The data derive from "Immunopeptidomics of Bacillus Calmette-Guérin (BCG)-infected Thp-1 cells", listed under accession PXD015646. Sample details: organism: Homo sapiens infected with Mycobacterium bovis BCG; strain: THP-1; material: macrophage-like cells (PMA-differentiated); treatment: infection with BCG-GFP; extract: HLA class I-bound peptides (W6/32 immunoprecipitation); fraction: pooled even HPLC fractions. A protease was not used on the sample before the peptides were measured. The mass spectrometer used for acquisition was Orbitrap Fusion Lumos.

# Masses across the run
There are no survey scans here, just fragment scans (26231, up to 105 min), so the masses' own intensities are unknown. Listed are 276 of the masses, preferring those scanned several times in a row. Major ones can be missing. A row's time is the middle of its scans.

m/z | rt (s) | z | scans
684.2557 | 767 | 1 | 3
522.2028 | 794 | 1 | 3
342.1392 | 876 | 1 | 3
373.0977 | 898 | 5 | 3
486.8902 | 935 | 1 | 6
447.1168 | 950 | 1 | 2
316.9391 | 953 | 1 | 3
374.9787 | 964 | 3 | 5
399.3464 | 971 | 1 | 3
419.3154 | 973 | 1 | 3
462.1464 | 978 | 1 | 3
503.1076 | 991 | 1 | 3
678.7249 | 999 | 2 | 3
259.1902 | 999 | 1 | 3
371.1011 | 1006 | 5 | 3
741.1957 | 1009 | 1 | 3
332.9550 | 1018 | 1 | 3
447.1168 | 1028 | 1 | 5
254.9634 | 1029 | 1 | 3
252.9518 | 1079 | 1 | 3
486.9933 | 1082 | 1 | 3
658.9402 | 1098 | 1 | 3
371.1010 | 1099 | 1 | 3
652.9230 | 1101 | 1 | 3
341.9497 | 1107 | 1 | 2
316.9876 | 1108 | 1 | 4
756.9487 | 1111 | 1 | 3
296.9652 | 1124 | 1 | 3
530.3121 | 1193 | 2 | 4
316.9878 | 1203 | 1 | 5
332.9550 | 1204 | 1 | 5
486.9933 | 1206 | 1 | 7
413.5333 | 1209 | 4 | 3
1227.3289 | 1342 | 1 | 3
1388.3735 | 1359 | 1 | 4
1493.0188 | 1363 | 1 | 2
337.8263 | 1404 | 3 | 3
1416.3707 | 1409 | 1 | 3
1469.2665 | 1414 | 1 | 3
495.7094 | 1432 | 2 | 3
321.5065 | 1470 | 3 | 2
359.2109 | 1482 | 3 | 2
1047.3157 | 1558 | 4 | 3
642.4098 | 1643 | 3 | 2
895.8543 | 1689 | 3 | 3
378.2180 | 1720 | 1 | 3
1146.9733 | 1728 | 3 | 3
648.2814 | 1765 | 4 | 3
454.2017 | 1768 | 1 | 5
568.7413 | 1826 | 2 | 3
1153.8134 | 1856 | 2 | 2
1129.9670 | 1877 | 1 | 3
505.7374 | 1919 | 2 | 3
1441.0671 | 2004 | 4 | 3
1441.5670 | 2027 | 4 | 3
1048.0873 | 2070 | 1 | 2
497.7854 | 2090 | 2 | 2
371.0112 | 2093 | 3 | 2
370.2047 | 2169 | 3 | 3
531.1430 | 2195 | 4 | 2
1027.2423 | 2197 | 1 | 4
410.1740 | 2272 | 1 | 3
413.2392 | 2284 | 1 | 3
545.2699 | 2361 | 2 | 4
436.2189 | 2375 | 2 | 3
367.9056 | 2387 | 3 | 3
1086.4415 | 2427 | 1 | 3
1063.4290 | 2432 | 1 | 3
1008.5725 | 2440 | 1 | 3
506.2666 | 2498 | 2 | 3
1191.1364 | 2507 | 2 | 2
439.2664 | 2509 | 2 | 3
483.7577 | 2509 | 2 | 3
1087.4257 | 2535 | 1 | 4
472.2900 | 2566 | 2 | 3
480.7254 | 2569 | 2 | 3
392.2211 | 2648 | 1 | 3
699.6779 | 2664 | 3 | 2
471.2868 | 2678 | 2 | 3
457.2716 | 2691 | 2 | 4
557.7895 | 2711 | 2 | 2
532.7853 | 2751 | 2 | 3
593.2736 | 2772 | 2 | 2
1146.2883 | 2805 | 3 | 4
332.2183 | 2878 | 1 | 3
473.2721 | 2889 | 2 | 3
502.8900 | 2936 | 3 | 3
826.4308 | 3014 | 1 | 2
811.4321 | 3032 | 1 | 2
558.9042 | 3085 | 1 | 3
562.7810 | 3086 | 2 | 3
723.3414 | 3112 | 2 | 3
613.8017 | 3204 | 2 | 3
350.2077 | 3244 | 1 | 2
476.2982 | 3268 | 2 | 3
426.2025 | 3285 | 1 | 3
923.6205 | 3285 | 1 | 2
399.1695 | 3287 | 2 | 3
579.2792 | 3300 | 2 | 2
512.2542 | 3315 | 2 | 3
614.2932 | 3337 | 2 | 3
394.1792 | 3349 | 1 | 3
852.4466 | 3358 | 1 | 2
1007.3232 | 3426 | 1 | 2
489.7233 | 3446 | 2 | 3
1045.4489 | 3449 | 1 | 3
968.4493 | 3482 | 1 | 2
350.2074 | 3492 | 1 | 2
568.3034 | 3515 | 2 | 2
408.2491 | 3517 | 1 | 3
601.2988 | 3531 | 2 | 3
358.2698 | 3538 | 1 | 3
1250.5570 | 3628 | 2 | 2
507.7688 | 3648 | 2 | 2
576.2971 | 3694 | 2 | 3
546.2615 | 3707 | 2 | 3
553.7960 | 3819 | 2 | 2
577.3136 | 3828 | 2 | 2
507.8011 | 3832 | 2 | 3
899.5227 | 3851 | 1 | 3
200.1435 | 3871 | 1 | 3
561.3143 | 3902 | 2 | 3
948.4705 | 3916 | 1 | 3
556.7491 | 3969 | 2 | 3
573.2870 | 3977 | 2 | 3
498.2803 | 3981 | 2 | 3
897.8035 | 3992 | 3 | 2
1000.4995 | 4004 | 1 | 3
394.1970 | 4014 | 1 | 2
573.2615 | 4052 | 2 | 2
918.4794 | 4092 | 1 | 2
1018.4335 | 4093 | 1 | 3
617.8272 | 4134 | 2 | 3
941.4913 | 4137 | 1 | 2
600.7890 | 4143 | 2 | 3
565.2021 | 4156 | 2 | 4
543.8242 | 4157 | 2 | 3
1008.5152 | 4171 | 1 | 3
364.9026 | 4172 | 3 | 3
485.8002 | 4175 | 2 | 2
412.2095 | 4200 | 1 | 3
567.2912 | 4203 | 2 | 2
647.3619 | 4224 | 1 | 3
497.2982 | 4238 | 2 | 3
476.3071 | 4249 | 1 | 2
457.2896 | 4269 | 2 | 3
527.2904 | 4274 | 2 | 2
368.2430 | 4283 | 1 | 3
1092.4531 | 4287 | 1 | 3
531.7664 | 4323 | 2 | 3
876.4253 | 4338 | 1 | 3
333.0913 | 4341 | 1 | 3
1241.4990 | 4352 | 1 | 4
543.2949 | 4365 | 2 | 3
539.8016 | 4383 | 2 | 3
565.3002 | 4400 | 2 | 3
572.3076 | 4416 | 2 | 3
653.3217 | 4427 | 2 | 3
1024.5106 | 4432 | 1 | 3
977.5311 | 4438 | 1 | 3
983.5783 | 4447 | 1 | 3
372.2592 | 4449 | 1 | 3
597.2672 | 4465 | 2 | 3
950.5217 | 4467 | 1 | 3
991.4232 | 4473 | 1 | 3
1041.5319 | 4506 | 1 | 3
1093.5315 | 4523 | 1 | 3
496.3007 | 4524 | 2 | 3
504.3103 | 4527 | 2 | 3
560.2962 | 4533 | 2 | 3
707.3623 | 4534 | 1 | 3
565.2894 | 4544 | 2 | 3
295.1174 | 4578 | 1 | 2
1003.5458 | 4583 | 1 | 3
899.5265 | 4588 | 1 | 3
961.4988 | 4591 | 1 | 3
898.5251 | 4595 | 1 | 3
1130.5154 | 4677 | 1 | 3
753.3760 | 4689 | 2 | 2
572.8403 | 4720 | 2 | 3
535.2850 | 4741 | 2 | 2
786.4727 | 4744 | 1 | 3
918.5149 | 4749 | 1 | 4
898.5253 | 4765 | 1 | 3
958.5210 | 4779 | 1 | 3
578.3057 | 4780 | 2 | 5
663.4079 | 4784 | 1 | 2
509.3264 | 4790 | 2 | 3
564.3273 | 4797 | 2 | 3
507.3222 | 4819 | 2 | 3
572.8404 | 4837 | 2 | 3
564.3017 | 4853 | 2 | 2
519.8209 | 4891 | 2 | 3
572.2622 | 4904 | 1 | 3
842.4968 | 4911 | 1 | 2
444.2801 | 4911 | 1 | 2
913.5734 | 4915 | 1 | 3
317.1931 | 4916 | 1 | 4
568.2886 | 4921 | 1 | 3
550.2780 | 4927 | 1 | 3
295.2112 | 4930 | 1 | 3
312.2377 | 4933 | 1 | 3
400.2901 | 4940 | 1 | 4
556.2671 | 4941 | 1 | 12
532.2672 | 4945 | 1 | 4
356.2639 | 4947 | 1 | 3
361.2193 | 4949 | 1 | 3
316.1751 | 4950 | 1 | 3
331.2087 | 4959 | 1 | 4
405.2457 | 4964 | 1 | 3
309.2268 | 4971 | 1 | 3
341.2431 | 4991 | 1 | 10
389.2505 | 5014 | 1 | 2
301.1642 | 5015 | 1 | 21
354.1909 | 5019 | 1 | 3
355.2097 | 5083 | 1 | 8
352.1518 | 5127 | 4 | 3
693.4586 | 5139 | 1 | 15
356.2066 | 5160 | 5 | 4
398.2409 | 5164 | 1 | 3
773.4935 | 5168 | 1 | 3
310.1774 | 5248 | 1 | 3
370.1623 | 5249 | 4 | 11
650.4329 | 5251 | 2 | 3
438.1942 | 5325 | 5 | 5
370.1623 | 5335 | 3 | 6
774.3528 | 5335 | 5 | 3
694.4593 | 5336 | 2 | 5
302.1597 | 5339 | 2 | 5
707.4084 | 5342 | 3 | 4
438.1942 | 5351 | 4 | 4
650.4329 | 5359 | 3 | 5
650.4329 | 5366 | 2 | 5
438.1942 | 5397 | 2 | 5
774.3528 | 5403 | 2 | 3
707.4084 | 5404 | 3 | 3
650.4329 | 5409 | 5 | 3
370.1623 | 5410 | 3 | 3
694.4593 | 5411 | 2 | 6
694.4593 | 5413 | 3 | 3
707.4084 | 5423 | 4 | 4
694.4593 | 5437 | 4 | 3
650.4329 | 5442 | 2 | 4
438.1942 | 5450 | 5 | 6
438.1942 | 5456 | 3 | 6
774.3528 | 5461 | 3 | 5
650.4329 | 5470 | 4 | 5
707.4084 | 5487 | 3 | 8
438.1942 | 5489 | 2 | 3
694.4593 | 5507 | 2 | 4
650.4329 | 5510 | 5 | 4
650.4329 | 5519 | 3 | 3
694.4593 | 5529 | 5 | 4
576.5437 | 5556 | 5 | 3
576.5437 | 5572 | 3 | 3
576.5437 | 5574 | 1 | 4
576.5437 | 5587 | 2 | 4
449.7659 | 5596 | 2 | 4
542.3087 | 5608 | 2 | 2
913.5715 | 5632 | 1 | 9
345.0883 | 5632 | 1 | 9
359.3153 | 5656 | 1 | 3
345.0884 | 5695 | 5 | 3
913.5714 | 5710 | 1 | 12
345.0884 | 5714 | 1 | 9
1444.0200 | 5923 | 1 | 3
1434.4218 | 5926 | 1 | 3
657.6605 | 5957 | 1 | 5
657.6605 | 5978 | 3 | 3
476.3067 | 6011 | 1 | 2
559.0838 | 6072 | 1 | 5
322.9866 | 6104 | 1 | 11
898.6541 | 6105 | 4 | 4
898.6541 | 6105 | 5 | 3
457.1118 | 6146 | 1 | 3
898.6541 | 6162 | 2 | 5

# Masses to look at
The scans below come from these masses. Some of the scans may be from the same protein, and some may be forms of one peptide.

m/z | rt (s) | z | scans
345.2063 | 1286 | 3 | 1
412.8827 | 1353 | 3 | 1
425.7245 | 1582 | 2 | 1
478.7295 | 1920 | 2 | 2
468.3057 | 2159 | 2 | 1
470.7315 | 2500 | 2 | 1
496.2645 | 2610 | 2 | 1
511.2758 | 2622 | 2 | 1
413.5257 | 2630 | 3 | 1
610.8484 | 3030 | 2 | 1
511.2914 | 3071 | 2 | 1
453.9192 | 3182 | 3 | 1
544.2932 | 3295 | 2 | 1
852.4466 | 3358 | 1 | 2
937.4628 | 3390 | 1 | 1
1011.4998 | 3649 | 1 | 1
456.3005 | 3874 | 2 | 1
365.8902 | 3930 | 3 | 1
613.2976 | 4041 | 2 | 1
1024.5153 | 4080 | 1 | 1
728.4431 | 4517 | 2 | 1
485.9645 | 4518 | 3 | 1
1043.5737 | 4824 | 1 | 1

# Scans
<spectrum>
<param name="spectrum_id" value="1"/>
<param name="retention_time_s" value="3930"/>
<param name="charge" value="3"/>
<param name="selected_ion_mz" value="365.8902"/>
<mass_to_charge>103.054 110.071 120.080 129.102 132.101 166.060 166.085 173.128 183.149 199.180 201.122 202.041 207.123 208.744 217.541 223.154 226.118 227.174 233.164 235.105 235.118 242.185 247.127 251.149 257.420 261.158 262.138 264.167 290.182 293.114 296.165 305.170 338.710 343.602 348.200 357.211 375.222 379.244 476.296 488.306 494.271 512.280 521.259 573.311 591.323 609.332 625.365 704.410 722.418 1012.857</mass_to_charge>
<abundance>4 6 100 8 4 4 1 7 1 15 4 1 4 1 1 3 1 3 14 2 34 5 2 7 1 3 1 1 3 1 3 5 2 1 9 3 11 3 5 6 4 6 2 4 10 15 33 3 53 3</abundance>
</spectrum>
Fragment annotation:
- 132.101: y1
- 247.127: y2
- 375.222: y3
- 488.306: y4
- 625.365: y5
- 722.418: y6
- 261.158: b2
- 357.211: y3-H2O
- 704.410: y6-H2O
- 233.164: a2
- 199.180: int(LL-CO)
- 207.123: int(PH-CO)
- 223.154: int(HL-CO)
- 227.174: int(LL)
- 235.118: int(PH)
- 242.185: int(LK)
- 251.149: int(HL)
- 348.200: int(LPH)
- 379.244: int(HLK)
- 476.296: int(PHLK)
- 494.271: int(HLKD)
- 591.323: int(PHLKD)
- 110.071: imm(H)
- 120.080: imm(F)
Suggested sequence: FLLPHLKDI (99%)
From: Nucleolar protein 11 (NOL11, Q9H8H0, Homo sapiens)

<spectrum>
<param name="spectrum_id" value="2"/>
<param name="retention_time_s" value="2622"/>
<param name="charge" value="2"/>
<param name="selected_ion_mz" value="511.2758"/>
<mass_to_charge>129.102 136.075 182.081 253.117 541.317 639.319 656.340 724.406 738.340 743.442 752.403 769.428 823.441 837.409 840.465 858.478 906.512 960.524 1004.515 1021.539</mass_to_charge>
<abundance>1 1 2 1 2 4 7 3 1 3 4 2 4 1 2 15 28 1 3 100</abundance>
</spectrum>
Fragment annotation:
- 182.081: y1
- 253.117: y2
- 906.512: y7
- 541.317: b4
- 656.340: b5
- 769.428: b6
- 840.465: b7
- 639.319: b5-NH3
- 752.403: b6-NH3
- 823.441: b7-NH3
- 1021.539: precursor
- 136.075: imm(Y)
Suggested sequence: DLRRDIAY (99%)
From: General transcription factor 3C polypeptide 3 (GTF3C3, Q9Y5Q9, Homo sapiens)

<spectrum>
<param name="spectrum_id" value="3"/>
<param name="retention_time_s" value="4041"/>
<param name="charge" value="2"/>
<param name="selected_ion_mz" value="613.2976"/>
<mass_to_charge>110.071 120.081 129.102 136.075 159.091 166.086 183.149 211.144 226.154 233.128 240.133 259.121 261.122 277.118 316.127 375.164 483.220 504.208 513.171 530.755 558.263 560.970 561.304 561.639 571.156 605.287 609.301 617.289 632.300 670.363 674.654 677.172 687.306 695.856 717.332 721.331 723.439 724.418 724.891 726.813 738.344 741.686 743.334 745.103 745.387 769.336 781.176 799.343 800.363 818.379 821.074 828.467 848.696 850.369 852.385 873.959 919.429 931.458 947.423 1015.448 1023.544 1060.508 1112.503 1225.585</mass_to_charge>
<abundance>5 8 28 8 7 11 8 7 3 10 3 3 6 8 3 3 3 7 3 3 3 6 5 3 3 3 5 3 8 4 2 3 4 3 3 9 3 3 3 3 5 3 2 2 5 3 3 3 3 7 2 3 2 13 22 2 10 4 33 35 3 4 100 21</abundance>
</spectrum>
Fragment annotation:
- 166.086: y1
- 609.301: y4
- 738.344: y5
- 852.385: y6
- 1015.448: y7
- 1112.503: y8
- 211.144: b2
- 617.289: b5
- 745.387: b6
- 931.458: b7
- 1060.508: b8
- 530.755: b8^2
- 277.118: y2-H2O
- 183.149: a2
- 1225.585: precursor
- 233.128: int(PY-CO)
- 261.122: int(PY)
- 316.127: int(WE)
- 375.164: int(PYN)
- 504.208: int(PYNE)
- 558.263: int(NEKW)
- 632.300: int(PYNEK)
- 818.379: int(PYNEKW)
- 120.081: imm(F)
- 136.075: imm(Y)
- 159.091: imm(W)
Suggested sequence: LPYNEKWEF (99%)
From: Macrophage colony-stimulating factor 1 receptor (CSF1R, P07333, Homo sapiens)

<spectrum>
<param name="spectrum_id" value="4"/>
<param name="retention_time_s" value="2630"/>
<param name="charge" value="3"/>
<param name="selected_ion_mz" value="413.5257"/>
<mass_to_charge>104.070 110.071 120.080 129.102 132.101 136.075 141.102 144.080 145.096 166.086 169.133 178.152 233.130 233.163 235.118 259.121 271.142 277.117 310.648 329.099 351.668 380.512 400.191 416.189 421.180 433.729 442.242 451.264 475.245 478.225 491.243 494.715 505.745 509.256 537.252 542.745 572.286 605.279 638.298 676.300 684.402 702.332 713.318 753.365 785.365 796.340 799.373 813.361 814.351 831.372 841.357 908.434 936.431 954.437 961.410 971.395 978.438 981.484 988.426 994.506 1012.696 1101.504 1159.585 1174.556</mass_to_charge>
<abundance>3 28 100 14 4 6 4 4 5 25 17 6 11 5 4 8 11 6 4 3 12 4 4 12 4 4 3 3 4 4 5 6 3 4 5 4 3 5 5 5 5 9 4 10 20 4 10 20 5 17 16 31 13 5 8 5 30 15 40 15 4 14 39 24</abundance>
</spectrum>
Fragment annotation:
- 166.086: y1
- 702.332: y5
- 351.668: y5^2
- 831.372: y6
- 416.189: y6^2
- 978.438: y7
- 936.431: b7
- 813.361: y6-H2O
- 814.351: y6-NH3
- 961.410: y7-NH3
- 233.130: a2
- 277.117: int(FE)
- 400.191: int(ERN)
- 537.252: int(ERNH)
- 110.071: imm(H)
- 120.080: imm(F)
Suggested sequence: M(ox)LFEERNHF (99%)
From: Chromosome-associated kinesin KIF4A (KIF4A, O95239, Homo sapiens)

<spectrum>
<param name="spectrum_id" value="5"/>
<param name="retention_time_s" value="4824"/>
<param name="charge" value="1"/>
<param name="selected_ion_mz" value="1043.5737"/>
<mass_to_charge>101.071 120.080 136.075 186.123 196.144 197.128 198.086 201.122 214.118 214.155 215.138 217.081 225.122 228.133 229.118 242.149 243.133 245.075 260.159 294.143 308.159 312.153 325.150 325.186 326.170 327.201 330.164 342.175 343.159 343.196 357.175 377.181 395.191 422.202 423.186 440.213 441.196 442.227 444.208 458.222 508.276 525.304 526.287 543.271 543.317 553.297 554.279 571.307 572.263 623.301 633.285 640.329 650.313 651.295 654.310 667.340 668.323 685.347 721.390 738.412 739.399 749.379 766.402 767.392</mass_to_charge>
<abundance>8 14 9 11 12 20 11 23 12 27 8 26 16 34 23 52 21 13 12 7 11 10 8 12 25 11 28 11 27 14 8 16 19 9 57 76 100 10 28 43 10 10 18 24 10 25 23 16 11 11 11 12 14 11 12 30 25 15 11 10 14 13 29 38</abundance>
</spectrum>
Fragment annotation:
- 260.159: y2
- 242.149: b2
- 343.196: b3
- 458.222: b4
- 571.307: b5
- 685.347: b6
- 440.213: b4-H2O
- 441.196: b4-NH3
- 553.297: b5-H2O
- 554.279: b5-NH3
- 667.340: b6-H2O
- 668.323: b6-NH3
- 766.402: b7-H2O
- 767.392: b7-NH3
- 101.071: a1
- 214.155: a2
- 186.123: int(NV-CO)
- 197.128: int(LT-H2O)
- 201.122: int(DL-CO)
- 214.118: int(NV)
- 215.138: int(LT)
- 217.081: int(TD)
- 228.133: int(LN)
- 229.118: int(DL)
- 312.153: int(LTD-H2O)
- 327.201: int(LNV)
- 330.164: int(LTD)
- 342.175: int(NVQ)
- 343.159: int(DLN)
- 442.227: int(DLNV)
- 444.208: int(TDLN)
Suggested sequence: QLTDLNVQL (99%)
From: Golgin subfamily A member 4 (GOLGA4, Q13439, Homo sapiens)

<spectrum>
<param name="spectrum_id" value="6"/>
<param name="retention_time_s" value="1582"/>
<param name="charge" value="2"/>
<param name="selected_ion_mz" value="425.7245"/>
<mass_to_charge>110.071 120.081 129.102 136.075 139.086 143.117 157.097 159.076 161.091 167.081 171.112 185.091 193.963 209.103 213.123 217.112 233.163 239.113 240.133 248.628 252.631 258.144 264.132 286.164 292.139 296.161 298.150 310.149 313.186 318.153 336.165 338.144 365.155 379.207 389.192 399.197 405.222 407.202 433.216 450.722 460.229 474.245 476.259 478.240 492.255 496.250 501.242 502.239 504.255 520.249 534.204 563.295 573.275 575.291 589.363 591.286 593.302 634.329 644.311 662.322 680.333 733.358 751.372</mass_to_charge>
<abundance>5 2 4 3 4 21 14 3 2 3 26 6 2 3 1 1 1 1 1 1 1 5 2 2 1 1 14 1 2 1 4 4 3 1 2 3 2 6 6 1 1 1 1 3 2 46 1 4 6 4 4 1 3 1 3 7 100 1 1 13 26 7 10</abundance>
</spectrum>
Fragment annotation:
- 161.091: y2
- 298.150: y3
- 399.197: y4
- 496.250: y5
- 248.628: y5^2
- 593.302: y6
- 680.333: y7
- 751.372: y8
- 171.112: b2
- 258.144: b3
- 478.240: y5-H2O
- 575.291: y6-H2O
- 662.322: y7-H2O
- 733.358: y8-H2O
- 240.133: b3-H2O
- 143.117: a2
- 157.097: int(SP-CO)
- 159.076: int(AS)
- 167.081: int(SP-H2O)
- 185.091: int(SP)
- 209.103: int(HA)
- 239.113: int(TH)
- 292.139: int(THA-H2O)
- 296.161: int(PPT)
- 310.149: int(THA)
- 318.153: int(PTH-H2O)
- 336.165: int(PTH)
- 407.202: int(PTHA)
- 433.216: int(PPTH)
- 504.255: int(PPTHA)
- 110.071: imm(H)
Suggested sequence: VASPPTHAA (99%)
From: Histone-lysine N-methyltransferase SETD2 (SETD2, Q9BYW2, Homo sapiens)

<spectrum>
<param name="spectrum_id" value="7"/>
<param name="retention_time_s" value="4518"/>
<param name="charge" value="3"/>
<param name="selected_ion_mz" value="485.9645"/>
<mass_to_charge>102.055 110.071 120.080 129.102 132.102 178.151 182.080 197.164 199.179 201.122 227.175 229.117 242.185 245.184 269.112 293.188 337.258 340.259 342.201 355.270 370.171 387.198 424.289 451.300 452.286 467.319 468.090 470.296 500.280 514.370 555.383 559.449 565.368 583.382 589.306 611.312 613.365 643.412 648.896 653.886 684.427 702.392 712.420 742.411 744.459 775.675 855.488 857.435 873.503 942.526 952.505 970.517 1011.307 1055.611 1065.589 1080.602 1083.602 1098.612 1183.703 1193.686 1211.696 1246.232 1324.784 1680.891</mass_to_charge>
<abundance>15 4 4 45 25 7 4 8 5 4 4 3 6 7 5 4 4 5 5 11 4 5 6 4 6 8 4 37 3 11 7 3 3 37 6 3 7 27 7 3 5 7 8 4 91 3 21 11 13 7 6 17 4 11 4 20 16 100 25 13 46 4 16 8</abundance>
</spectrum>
Fragment annotation:
- 132.102: y1
- 245.184: y2
- 514.370: y4
- 643.412: y5
- 744.459: y6
- 873.503: y7
- 242.185: b2
- 355.270: b3
- 470.296: b4
- 583.382: b5
- 712.420: b6
- 1098.612: b9
- 1211.696: b10
- 1324.784: b11
- 227.175: y2-H2O
- 340.259: y3-H2O
- 855.488: y7-H2O
- 1083.602: y9-H2O
- 337.258: b3-H2O
- 452.286: b4-H2O
- 565.368: b5-H2O
- 1080.602: b9-H2O
- 1193.686: b10-H2O
- 653.886: b11-H2O^2
- 555.383: a5
- 684.427: a6
- 1183.703: a10
- 201.122: int(LD-CO)
- 229.117: int(LD)
- 342.201: int(LLD)
- 387.198: int(TER)
- 500.280: int(TERI)
- 102.055: imm(E)
Suggested sequence: KLLDLETERILL (99%)
From: Golgin subfamily A member 4 (GOLGA4, Q13439, Homo sapiens)

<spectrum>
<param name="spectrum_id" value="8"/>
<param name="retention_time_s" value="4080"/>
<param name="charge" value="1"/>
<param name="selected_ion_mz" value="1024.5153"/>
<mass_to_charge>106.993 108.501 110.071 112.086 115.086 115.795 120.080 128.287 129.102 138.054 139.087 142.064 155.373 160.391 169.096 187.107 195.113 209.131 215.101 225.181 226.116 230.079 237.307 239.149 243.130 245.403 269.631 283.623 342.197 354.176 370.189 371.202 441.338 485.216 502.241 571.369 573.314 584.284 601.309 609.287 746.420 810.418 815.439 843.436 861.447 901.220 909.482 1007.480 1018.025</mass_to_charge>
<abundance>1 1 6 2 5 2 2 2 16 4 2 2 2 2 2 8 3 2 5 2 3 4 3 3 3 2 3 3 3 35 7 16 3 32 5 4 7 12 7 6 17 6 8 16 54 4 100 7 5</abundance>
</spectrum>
Fragment annotation:
- 810.418: y6
- 909.482: y7
- 215.101: b2
- 371.202: b3
- 502.241: b4
- 601.309: b5
- 843.436: b7
- 485.216: b4-NH3
- 584.284: b5-NH3
- 187.107: a2
- 573.314: a5
- 815.439: a7
- 1007.480: precursor-NH3
- 112.086: imm(R-NH3)
Suggested sequence: DVRMVIEY (99%)
From: Beta-hexosaminidase subunit beta (HEXB, P07686, Homo sapiens)

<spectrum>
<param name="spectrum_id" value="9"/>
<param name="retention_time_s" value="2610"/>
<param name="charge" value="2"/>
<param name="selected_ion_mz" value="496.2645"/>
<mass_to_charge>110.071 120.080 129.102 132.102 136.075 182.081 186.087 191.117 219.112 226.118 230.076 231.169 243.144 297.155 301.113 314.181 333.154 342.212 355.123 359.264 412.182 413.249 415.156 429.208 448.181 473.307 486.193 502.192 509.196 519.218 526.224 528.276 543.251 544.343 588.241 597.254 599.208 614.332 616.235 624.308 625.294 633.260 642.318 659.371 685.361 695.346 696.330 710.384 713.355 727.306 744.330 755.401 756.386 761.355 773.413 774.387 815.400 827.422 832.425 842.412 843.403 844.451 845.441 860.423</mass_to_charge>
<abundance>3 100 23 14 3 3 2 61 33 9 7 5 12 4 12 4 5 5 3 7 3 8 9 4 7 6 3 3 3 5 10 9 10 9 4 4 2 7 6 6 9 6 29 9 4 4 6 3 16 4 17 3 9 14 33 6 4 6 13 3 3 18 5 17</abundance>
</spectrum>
Fragment annotation:
- 132.102: y1
- 231.169: y2
- 359.264: y3
- 473.307: y4
- 544.343: y5
- 659.371: y6
- 773.413: y7
- 844.451: y8
- 219.112: b2
- 333.154: b3
- 448.181: b4
- 519.218: b5
- 633.260: b6
- 761.355: b7
- 860.423: b8
- 755.401: y7-H2O
- 756.386: y7-NH3
- 827.422: y8-NH3
- 502.192: b5-NH3
- 616.235: b6-NH3
- 744.330: b7-NH3
- 842.412: b8-H2O
- 843.403: b8-NH3
- 191.117: a2
- 832.425: a8
- 186.087: int(AN)
- 230.076: int(ND)
- 243.144: int(NK)
- 301.113: int(AND)
- 314.181: int(ANK)
- 342.212: int(NKV)
- 413.249: int(ANKV)
- 415.156: int(NDAN)
- 429.208: int(DANK)
- 120.080: imm(F)
Suggested sequence: FANDANKVL (99%)
From: Inositol 1,4,5-trisphosphate-gated calcium channel ITPR2 (ITPR2, Q14571, Homo sapiens)

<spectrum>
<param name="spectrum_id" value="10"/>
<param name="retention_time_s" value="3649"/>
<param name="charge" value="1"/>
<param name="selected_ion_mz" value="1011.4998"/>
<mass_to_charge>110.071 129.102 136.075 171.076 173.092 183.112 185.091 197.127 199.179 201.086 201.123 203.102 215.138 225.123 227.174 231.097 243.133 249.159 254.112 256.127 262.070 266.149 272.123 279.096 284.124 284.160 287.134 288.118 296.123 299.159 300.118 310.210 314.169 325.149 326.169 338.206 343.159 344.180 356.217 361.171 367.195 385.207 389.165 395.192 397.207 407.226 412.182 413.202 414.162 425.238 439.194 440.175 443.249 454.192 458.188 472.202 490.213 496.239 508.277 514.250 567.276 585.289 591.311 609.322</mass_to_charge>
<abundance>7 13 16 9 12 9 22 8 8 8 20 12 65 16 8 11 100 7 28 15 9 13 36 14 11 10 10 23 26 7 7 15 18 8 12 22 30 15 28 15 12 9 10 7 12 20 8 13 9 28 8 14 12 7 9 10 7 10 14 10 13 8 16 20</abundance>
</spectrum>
Fragment annotation:
- 296.123: y2
- 243.133: b2
- 356.217: b3
- 443.249: b4
- 425.238: b4-H2O
- 215.138: a2
- 287.134: int(TAN)
- 361.171: int(STTA)
- 136.075: imm(Y)
Suggested sequence: ELISTTANY (85%)
From: Protein Red (IK, Q13123, Homo sapiens)

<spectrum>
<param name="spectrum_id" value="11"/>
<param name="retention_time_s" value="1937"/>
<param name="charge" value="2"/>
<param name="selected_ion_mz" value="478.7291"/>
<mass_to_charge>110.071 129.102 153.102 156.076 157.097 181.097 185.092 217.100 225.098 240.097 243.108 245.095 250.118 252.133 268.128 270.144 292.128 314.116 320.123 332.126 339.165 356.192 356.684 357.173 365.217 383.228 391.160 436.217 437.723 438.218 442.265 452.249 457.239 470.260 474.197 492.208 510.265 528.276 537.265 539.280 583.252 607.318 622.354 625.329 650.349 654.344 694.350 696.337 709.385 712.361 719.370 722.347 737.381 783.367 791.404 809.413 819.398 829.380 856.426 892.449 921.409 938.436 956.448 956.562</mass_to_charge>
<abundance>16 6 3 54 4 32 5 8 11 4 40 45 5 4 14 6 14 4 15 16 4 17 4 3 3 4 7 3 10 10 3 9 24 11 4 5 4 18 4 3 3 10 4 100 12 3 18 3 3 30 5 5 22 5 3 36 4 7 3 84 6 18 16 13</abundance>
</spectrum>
Fragment annotation:
- 156.076: y1
- 243.108: y2
- 356.192: y3
- 457.239: y4
- 528.276: y5
- 625.329: y6
- 712.361: y7
- 356.684: y7^2
- 809.413: y8
- 245.095: b2
- 332.126: b3
- 225.098: y2-H2O
- 510.265: y5-H2O
- 607.318: y6-H2O
- 694.350: y7-H2O
- 791.404: y8-H2O
- 181.097: b2-CH4SO
- 268.128: b3-CH4SO
- 314.116: b3-H2O
- 436.217: b5-CH4SO
- 537.265: b6-CH4SO
- 583.252: b6-H2O
- 650.349: b7-CH4SO
- 696.337: b7-H2O
- 737.381: b8-CH4SO
- 783.367: b8-H2O
- 217.100: a2
- 956.448: precursor
- 157.097: int(PS-CO)
- 185.092: int(PS)
- 252.133: int(PAT-H2O)
- 270.144: int(PAT)
- 383.228: int(PATL)
- 470.260: int(PATLS)
- 110.071: imm(H)
Suggested sequence: M(ox)PSPATLSH (99%)
From: Nuclear factor erythroid 2-related factor 2 (NFE2L2, Q16236, Homo sapiens)

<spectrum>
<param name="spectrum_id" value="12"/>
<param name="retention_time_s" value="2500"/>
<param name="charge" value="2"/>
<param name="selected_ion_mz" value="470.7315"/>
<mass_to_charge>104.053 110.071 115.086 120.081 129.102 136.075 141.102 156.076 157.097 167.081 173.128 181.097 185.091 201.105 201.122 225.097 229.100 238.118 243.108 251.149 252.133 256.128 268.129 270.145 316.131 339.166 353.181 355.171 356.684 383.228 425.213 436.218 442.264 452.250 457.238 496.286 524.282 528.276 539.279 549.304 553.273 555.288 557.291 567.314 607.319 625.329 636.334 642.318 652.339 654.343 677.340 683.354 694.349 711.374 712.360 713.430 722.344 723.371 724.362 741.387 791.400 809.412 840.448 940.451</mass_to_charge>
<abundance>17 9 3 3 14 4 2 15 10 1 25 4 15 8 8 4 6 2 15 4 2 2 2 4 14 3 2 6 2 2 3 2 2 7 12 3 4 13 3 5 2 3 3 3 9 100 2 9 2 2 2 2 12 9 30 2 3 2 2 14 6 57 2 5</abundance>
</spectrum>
Against scan 11, the neutral mass is about 16.00 Da lighter. Shared peaks include that scan's y1, y2, y4, y5, y6, y7, y7^2 and y8. Moved by the same mass: scan 11's b2 to 229.100, b3 to 316.131.
Fragment annotation:
- 156.076: y1
- 243.108: y2
- 457.238: y4
- 528.276: y5
- 625.329: y6
- 712.360: y7
- 356.684: y7^2
- 809.412: y8
- 229.100: b2
- 316.131: b3
- 225.097: y2-H2O
- 607.319: y6-H2O
- 694.349: y7-H2O
- 791.400: y8-H2O
- 201.105: a2
- 940.451: precursor
- 157.097: int(PS-CO)
- 167.081: int(PS-H2O)
- 173.128: int(LS-CO)
- 185.091: int(PS)
- 201.122: int(LS)
- 238.118: int(SPA-H2O)
- 252.133: int(PAT-H2O)
- 256.128: int(SPA)
- 270.145: int(PAT)
- 353.181: int(PSPA)
- 383.228: int(PATL)
- 567.314: int(PSPATL)
- 104.053: imm(M)
- 110.071: imm(H)
Suggested sequence: MPSPATLSH (99%)
From: Nuclear factor erythroid 2-related factor 2 (NFE2L2, Q16236, Homo sapiens)

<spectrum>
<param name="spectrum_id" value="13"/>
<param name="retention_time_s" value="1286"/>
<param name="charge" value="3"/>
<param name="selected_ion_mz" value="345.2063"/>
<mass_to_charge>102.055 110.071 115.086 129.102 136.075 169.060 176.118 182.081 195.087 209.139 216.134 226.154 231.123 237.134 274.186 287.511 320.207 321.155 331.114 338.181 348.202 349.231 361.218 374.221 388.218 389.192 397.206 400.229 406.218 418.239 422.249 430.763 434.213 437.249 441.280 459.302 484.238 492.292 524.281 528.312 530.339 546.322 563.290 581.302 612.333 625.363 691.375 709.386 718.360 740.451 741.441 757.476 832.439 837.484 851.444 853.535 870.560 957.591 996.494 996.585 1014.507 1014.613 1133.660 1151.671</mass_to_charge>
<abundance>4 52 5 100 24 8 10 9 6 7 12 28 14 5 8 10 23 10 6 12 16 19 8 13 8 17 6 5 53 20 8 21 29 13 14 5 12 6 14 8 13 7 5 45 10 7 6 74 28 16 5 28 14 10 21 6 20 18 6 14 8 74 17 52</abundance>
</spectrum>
Fragment annotation:
- 182.081: y1
- 397.206: y3
- 484.238: y4
- 612.333: y5
- 709.386: y6
- 237.134: y6^3
- 837.484: y7
- 691.375: y6-H2O
- 136.075: imm(Y)
Suggested sequence: VPKPKSKSY (90%)
From: NADH dehydrogenase [ubiquinone] iron-sulfur protein 4, mitochondrial (NDUFS4, O43181, Homo sapiens)

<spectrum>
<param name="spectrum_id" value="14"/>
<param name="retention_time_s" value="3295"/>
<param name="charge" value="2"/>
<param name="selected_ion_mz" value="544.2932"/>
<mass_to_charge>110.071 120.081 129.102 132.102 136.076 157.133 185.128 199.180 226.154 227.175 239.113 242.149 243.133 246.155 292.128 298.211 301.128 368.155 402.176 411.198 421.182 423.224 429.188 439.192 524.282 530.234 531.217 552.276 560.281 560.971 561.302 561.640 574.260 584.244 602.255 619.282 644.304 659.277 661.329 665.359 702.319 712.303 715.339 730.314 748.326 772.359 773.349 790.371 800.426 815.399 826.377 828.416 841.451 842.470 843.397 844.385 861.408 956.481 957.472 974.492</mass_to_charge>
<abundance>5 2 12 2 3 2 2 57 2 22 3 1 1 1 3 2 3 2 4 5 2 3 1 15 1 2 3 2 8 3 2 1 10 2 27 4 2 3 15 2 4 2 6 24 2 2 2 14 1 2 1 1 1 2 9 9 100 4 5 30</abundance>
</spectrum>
Fragment annotation:
- 132.102: y1
- 423.224: y3
- 560.281: y4
- 661.329: y5
- 790.371: y6
- 861.408: y7
- 974.492: y8
- 227.175: b2
- 298.211: b3
- 665.359: b6
- 828.416: b7
- 956.481: b8
- 242.149: y2-H2O
- 243.133: y2-NH3
- 644.304: y5-NH3
- 772.359: y6-H2O
- 773.349: y6-NH3
- 843.397: y7-H2O
- 844.385: y7-NH3
- 957.472: y8-NH3
- 199.180: a2
- 800.426: a7
- 157.133: int(LA-CO)
- 185.128: int(LA)
- 239.113: int(TH)
- 292.128: int(YQ)
- 301.128: int(HY)
- 368.155: int(ETH)
- 402.176: int(THY)
- 429.188: int(HYQ)
- 439.192: int(AETH)
- 530.234: int(THYQ)
- 531.217: int(ETHY)
- 110.071: imm(H)
- 136.076: imm(Y)
Suggested sequence: LLAETHYQL (99%)
From: Nuclear autoantigenic sperm protein (NASP, P49321, Homo sapiens)

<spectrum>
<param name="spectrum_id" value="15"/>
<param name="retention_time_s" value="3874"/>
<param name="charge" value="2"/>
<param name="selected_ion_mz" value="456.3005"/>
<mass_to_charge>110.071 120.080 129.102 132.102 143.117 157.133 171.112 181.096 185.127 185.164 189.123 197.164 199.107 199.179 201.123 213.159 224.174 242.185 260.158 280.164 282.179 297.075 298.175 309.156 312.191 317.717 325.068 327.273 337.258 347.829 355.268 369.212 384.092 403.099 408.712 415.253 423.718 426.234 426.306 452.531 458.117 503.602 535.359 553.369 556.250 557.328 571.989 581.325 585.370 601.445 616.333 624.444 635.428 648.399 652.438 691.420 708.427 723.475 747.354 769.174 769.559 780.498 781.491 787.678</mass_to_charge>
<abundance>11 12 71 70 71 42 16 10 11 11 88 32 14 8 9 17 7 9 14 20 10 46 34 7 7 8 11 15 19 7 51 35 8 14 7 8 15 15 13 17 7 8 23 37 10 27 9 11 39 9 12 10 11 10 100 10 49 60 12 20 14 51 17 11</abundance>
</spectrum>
Fragment annotation:
- 132.102: y1
- 189.123: y2
- 260.158: y3
- 557.328: y6
- 242.185: b2
- 355.268: b3
- 553.369: b5
- 652.438: b6
- 723.475: b7
- 780.498: b8
- 171.112: y2-H2O
- 224.174: b2-H2O
- 337.258: b3-H2O
- 535.359: b5-H2O
- 317.717: b6-H2O^2
- 327.273: a3
- 624.444: a6
- 280.164: int(PTV-H2O)
- 298.175: int(PTV)
- 312.191: int(LPT)
- 369.212: int(PTVA)
- 426.234: int(PTVAG)
Suggested sequence: KLLPTVAGI (99%)
From: Lethal(3)malignant brain tumor-like protein 3 (L3MBTL3, Q96JM7, Homo sapiens)

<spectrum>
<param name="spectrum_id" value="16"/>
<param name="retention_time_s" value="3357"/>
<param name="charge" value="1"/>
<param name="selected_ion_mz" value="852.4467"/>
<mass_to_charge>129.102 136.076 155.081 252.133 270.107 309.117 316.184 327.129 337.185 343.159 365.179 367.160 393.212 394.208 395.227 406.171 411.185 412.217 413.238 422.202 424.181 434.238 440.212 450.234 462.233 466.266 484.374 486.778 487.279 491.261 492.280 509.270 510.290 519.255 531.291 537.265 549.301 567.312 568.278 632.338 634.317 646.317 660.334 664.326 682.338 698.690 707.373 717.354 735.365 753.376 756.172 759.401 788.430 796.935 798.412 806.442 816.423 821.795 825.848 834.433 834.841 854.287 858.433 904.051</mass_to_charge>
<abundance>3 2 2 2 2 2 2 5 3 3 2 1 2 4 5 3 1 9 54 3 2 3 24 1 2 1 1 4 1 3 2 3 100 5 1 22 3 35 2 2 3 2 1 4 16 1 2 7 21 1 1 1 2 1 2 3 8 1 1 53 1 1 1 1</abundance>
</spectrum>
Fragment annotation:
- 316.184: y3
- 413.238: y4
- 510.290: y5
- 567.312: y6
- 682.338: y7
- 343.159: b4
- 440.212: b5
- 537.265: b6
- 634.317: b7
- 735.365: b8
- 395.227: y4-H2O
- 492.280: y5-H2O
- 549.301: y6-H2O
- 664.326: y7-H2O
- 422.202: b5-H2O
- 519.255: b6-H2O
- 717.354: b8-H2O
- 412.217: a5
- 509.270: a6
- 707.373: a8
- 834.433: precursor-H2O
- 155.081: int(GP)
- 252.133: int(GPP)
- 270.107: int(DGP)
- 367.160: int(DGPP)
- 393.212: int(PPPT)
Suggested sequence: GLDGPPPTV (99%)
From: Tumor necrosis factor alpha-induced protein 2 (TNFAIP2, Q03169, Homo sapiens)

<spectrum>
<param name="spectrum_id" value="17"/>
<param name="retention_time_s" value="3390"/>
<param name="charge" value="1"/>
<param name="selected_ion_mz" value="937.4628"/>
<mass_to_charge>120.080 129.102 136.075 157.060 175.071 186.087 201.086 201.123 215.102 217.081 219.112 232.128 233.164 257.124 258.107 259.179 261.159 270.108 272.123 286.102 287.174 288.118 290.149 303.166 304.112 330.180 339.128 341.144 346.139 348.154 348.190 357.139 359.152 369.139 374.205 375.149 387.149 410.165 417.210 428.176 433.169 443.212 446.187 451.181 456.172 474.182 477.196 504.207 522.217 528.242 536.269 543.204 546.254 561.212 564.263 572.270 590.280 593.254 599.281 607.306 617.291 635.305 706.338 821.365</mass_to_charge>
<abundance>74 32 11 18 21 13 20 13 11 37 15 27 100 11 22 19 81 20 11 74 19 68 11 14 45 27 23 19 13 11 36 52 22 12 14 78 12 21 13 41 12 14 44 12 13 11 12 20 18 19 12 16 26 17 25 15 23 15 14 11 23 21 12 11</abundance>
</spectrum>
Fragment annotation:
- 232.128: y2
- 303.166: y3
- 374.205: y4
- 590.280: y6
- 261.159: b2
- 348.190: b3
- 564.263: b5
- 635.305: b6
- 706.338: b7
- 572.270: y6-H2O
- 417.210: b4-H2O
- 546.254: b5-H2O
- 617.291: b6-H2O
- 233.164: a2
- 536.269: a5
- 607.306: a6
- 257.124: int(AAN)
- 270.108: int(SEA-H2O)
- 272.123: int(EAA)
- 286.102: int(SSE-H2O)
- 288.118: int(SEA)
- 304.112: int(SSE)
- 359.152: int(SEAA)
- 375.149: int(SSEA)
- 120.080: imm(F)
Suggested sequence: FLSSEAANV (99%)
From: Tumor necrosis factor alpha-induced protein 2 (TNFAIP2, Q03169, Homo sapiens)

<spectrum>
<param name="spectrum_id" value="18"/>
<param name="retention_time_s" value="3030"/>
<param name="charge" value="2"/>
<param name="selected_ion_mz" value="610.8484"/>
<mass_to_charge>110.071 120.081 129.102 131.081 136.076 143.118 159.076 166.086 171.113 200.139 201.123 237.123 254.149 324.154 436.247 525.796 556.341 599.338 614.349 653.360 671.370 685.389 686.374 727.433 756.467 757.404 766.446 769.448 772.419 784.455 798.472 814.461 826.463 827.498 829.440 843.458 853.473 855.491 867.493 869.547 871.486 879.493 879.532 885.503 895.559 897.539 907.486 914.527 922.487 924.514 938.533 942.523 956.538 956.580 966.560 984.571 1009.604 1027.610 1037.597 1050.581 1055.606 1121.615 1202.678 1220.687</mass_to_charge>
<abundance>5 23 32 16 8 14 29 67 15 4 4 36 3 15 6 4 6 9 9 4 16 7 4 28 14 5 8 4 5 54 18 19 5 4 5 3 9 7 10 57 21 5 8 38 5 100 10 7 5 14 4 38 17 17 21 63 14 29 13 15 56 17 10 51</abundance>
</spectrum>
Fragment annotation:
- 166.086: y1
- 237.123: y2
- 324.154: y3
- 922.487: y8
- 1050.581: y9
- 525.796: y9^2
- 1121.615: y10
- 171.113: b2
- 556.341: b5
- 671.370: b6
- 784.455: b7
- 897.539: b8
- 984.571: b9
- 1055.606: b10
- 653.360: b6-H2O
- 766.446: b7-H2O
- 879.532: b8-H2O
- 966.560: b9-H2O
- 1037.597: b10-H2O
- 143.118: a2
- 869.547: a8
- 956.580: a9
- 1027.610: a10
- 1220.687: precursor
- 131.081: int(SA-CO)
- 159.076: int(SA)
- 200.139: int(AK)
- 201.123: int(IS)
- 120.081: imm(F)
Suggested sequence: VAKKEDLISAF (99%)
From: Ribosome maturation protein SBDS (SBDS, Q9Y3A5, Homo sapiens)

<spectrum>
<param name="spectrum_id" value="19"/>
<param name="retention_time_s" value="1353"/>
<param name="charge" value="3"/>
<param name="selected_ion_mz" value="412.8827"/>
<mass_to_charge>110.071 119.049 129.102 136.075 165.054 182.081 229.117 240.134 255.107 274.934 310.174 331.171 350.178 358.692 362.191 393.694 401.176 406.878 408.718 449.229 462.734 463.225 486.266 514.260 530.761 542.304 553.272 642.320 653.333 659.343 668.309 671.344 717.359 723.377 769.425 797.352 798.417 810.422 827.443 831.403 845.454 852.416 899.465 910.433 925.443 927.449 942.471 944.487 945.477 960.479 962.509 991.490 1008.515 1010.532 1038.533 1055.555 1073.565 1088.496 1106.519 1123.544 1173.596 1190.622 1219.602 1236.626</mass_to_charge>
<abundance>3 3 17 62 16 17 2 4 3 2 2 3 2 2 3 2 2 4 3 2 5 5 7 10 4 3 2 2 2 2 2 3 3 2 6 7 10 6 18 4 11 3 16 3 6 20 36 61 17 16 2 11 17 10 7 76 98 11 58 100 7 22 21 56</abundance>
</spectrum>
Fragment annotation:
- 182.081: y1
- 310.174: y2
- 723.377: y5
- 362.191: y5^2
- 852.416: y6
- 1008.515: y7
- 1123.544: y8
- 229.117: b2
- 514.260: b4
- 642.320: b5
- 798.417: b6
- 927.449: b7
- 1055.555: b8
- 991.490: y7-NH3
- 1106.519: y8-NH3
- 553.272: y8-H2O^2
- 910.433: b7-NH3
- 1038.533: b8-NH3
- 486.266: a4
- 899.465: a7
- 406.878: precursor-H2O^3
- 1236.626: precursor
- 401.176: int(DRE)
- 542.304: int(QREK)
- 136.075: imm(Y)
Suggested sequence: LDREQREKY (99%)
From: Proto-oncogene tyrosine-protein kinase receptor Ret (RET, P07949, Homo sapiens)

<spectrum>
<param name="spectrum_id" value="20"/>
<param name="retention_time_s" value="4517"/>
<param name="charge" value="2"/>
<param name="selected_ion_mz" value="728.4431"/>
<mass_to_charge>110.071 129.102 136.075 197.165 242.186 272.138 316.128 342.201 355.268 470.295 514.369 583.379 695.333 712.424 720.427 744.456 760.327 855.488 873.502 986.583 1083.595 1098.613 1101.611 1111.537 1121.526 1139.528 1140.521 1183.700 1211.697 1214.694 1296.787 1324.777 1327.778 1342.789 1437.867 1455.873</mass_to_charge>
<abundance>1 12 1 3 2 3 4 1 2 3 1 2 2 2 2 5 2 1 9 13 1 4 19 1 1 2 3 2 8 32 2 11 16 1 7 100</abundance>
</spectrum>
Same neutral mass as scan 7, in a different charge state and at about the same time. Recurring here: scan 7's b5, b6, b9, b10, b11, y4, y6 and y7.
Fragment annotation:
- 514.369: y4
- 744.456: y6
- 873.502: y7
- 986.583: y8
- 1101.611: y9
- 1214.694: y10
- 1327.778: y11
- 242.186: b2
- 355.268: b3
- 470.295: b4
- 583.379: b5
- 712.424: b6
- 1098.613: b9
- 1211.697: b10
- 1324.777: b11
- 855.488: y7-H2O
- 1083.595: y9-H2O
- 1183.700: a10
- 1296.787: a11
- 1455.873: precursor
- 342.201: int(LLD)
Suggested sequence: KLLDLETERILL (99%)
From: Golgin subfamily A member 4 (GOLGA4, Q13439, Homo sapiens)

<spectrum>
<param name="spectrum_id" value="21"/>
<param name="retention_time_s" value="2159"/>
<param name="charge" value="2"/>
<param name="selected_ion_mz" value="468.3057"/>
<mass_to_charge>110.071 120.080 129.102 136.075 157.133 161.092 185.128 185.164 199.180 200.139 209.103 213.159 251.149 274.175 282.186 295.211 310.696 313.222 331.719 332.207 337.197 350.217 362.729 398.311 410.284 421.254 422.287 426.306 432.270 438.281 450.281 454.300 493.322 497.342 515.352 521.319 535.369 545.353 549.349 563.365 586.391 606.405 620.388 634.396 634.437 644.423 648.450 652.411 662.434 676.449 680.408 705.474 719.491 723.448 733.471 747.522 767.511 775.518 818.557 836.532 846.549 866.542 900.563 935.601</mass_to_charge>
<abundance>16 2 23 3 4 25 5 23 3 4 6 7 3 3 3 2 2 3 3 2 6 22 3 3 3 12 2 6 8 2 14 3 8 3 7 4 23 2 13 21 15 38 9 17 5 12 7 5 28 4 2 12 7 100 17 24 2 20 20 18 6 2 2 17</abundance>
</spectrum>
Fragment annotation:
- 161.092: y2
- 274.175: y3
- 515.352: y5
- 586.391: y6
- 723.448: y7
- 836.532: y8
- 213.159: b2
- 350.217: b3
- 421.254: b4
- 549.349: b5
- 662.434: b6
- 331.719: b6^2
- 775.518: b7
- 846.549: b8
- 332.207: b3-H2O
- 644.423: b6-H2O
- 185.164: a2
- 634.437: a6
- 747.522: a7
- 818.557: a8
- 935.601: precursor
- 157.133: int(IA-CO)
- 185.128: int(IA)
- 200.139: int(AK)
- 209.103: int(HA)
- 251.149: int(LH)
- 313.222: int(AKI)
- 337.197: int(HAK)
- 426.306: int(AKII)
- 450.281: int(LHAK)
- 110.071: imm(H)
Suggested sequence: VLHAKIIAA (99%)
From: E3 ubiquitin-protein ligase MARCHF6 (MARCHF6, O60337, Homo sapiens)

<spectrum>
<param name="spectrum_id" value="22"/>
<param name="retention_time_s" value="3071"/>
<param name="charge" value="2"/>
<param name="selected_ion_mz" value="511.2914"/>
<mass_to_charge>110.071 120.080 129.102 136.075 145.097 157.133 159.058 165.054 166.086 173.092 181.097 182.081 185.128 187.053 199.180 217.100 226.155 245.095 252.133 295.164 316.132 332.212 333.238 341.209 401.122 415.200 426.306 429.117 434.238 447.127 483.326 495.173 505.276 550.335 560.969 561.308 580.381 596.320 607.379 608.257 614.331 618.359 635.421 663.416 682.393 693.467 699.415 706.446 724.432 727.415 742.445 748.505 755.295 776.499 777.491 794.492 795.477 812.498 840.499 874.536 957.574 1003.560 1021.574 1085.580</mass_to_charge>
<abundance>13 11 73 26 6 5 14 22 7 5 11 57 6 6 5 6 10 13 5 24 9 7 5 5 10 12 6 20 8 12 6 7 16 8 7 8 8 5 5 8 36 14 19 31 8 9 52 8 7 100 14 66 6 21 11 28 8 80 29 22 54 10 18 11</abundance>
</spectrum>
Fragment annotation:
- 182.081: y1
- 295.164: y2
- 607.379: y5
- 706.446: y6
- 777.491: y7
- 874.536: y8
- 245.095: b2
- 316.132: b3
- 415.200: b4
- 614.331: b6
- 727.415: b7
- 840.499: b8
- 181.097: b2-CH4SO
- 252.133: b3-CH4SO
- 550.335: b6-CH4SO
- 596.320: b6-H2O
- 663.416: b7-CH4SO
- 776.499: b8-CH4SO
- 217.100: a2
- 699.415: a7
- 812.498: a8
- 1021.574: precursor
- 426.306: int(KAII)
- 580.381: int(PAVKAI)
- 136.075: imm(Y)
Suggested sequence: M(ox)PAVKAIIY (99%)
From: Squalene synthase (FDFT1, P37268, Homo sapiens)

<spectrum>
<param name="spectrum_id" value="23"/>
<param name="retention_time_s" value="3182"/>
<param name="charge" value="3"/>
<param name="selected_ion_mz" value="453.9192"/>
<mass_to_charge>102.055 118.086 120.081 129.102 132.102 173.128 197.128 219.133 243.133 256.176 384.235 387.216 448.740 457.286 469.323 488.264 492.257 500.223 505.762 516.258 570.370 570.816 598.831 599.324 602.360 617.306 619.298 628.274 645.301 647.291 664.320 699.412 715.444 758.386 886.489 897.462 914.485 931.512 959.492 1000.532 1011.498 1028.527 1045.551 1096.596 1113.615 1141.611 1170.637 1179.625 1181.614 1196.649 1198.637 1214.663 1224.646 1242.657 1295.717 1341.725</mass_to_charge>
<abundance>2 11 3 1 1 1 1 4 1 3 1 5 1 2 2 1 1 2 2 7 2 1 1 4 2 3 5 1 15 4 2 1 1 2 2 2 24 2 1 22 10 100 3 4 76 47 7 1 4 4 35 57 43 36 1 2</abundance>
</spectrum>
Fragment annotation:
- 118.086: y1
- 219.133: y2
- 602.360: y5
- 715.444: y6
- 256.176: b2
- 387.216: b3
- 516.258: b4
- 645.301: b5
- 758.386: b6
- 914.485: b7
- 1028.527: b8
- 1141.611: b9
- 1242.657: b10
- 120.081: b2-NH3^2
- 628.274: b5-NH3
- 897.462: b7-NH3
- 448.740: b7-H2O^2
- 1011.498: b8-NH3
- 505.762: b8-H2O^2
- 1224.646: b10-H2O
- 488.264: a4
- 617.306: a5
- 886.489: a7
- 1000.532: a8
- 1113.615: a9
- 1214.663: a10
- 243.133: int(EI)
- 384.235: int(IRN)
- 102.055: imm(E)
Suggested sequence: RVMEEIRNLTV (99%)
From: Nuclear transcription factor Y subunit gamma (NFYC, Q13952, Homo sapiens)

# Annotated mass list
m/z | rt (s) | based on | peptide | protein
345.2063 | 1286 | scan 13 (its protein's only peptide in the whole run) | VPKPKSKSY | NDUFS4 (rests on one peptide)
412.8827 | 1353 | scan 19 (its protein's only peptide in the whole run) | LDREQREKY | RET (rests on one peptide)
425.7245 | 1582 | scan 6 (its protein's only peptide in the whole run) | VASPPTHAA | SETD2 (rests on one peptide)
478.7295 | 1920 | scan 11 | M(ox)PSPATLSH | NFE2L2
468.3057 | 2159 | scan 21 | VLHAKIIAA | MARCHF6
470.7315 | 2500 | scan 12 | MPSPATLSH | NFE2L2
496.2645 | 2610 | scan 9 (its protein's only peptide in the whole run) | FANDANKVL | ITPR2 (rests on one peptide)
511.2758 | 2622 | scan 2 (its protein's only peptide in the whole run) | DLRRDIAY | GTF3C3 (rests on one peptide)
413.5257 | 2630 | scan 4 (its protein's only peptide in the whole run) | M(ox)LFEERNHF | KIF4A (rests on one peptide)
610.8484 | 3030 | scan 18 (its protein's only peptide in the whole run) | VAKKEDLISAF | SBDS (rests on one peptide)
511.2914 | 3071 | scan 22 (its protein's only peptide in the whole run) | M(ox)PAVKAIIY | FDFT1 (rests on one peptide)
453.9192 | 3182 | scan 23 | RVMEEIRNLTV | NFYC
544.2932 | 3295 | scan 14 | LLAETHYQL | NASP
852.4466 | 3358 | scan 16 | GLDGPPPTV | TNFAIP2
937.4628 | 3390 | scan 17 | FLSSEAANV | TNFAIP2
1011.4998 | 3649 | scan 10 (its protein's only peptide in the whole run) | ELISTTANY | IK (rests on one peptide)
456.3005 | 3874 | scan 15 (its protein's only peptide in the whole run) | KLLPTVAGI | L3MBTL3 (rests on one peptide)
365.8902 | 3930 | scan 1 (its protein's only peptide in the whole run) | FLLPHLKDI | NOL11 (rests on one peptide)
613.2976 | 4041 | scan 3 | LPYNEKWEF | CSF1R
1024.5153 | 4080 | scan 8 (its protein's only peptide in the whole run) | DVRMVIEY | HEXB (rests on one peptide)
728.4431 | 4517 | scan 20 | KLLDLETERILL | GOLGA4
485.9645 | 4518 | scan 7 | KLLDLETERILL | GOLGA4
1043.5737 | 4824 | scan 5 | QLTDLNVQL | GOLGA4

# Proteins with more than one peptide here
- Scans 5, 7 and 20: 2 peptides of Golgin subfamily A member 4 (GOLGA4, Q13439, Homo sapiens). These scans cover residues 827-838 and 1375-1383 of its 2230 residues.
- Scans 16 and 17: 2 peptides of Tumor necrosis factor alpha-induced protein 2 (TNFAIP2, Q03169, Homo sapiens). These scans cover residues 71-79 and 320-328 of its 654 residues.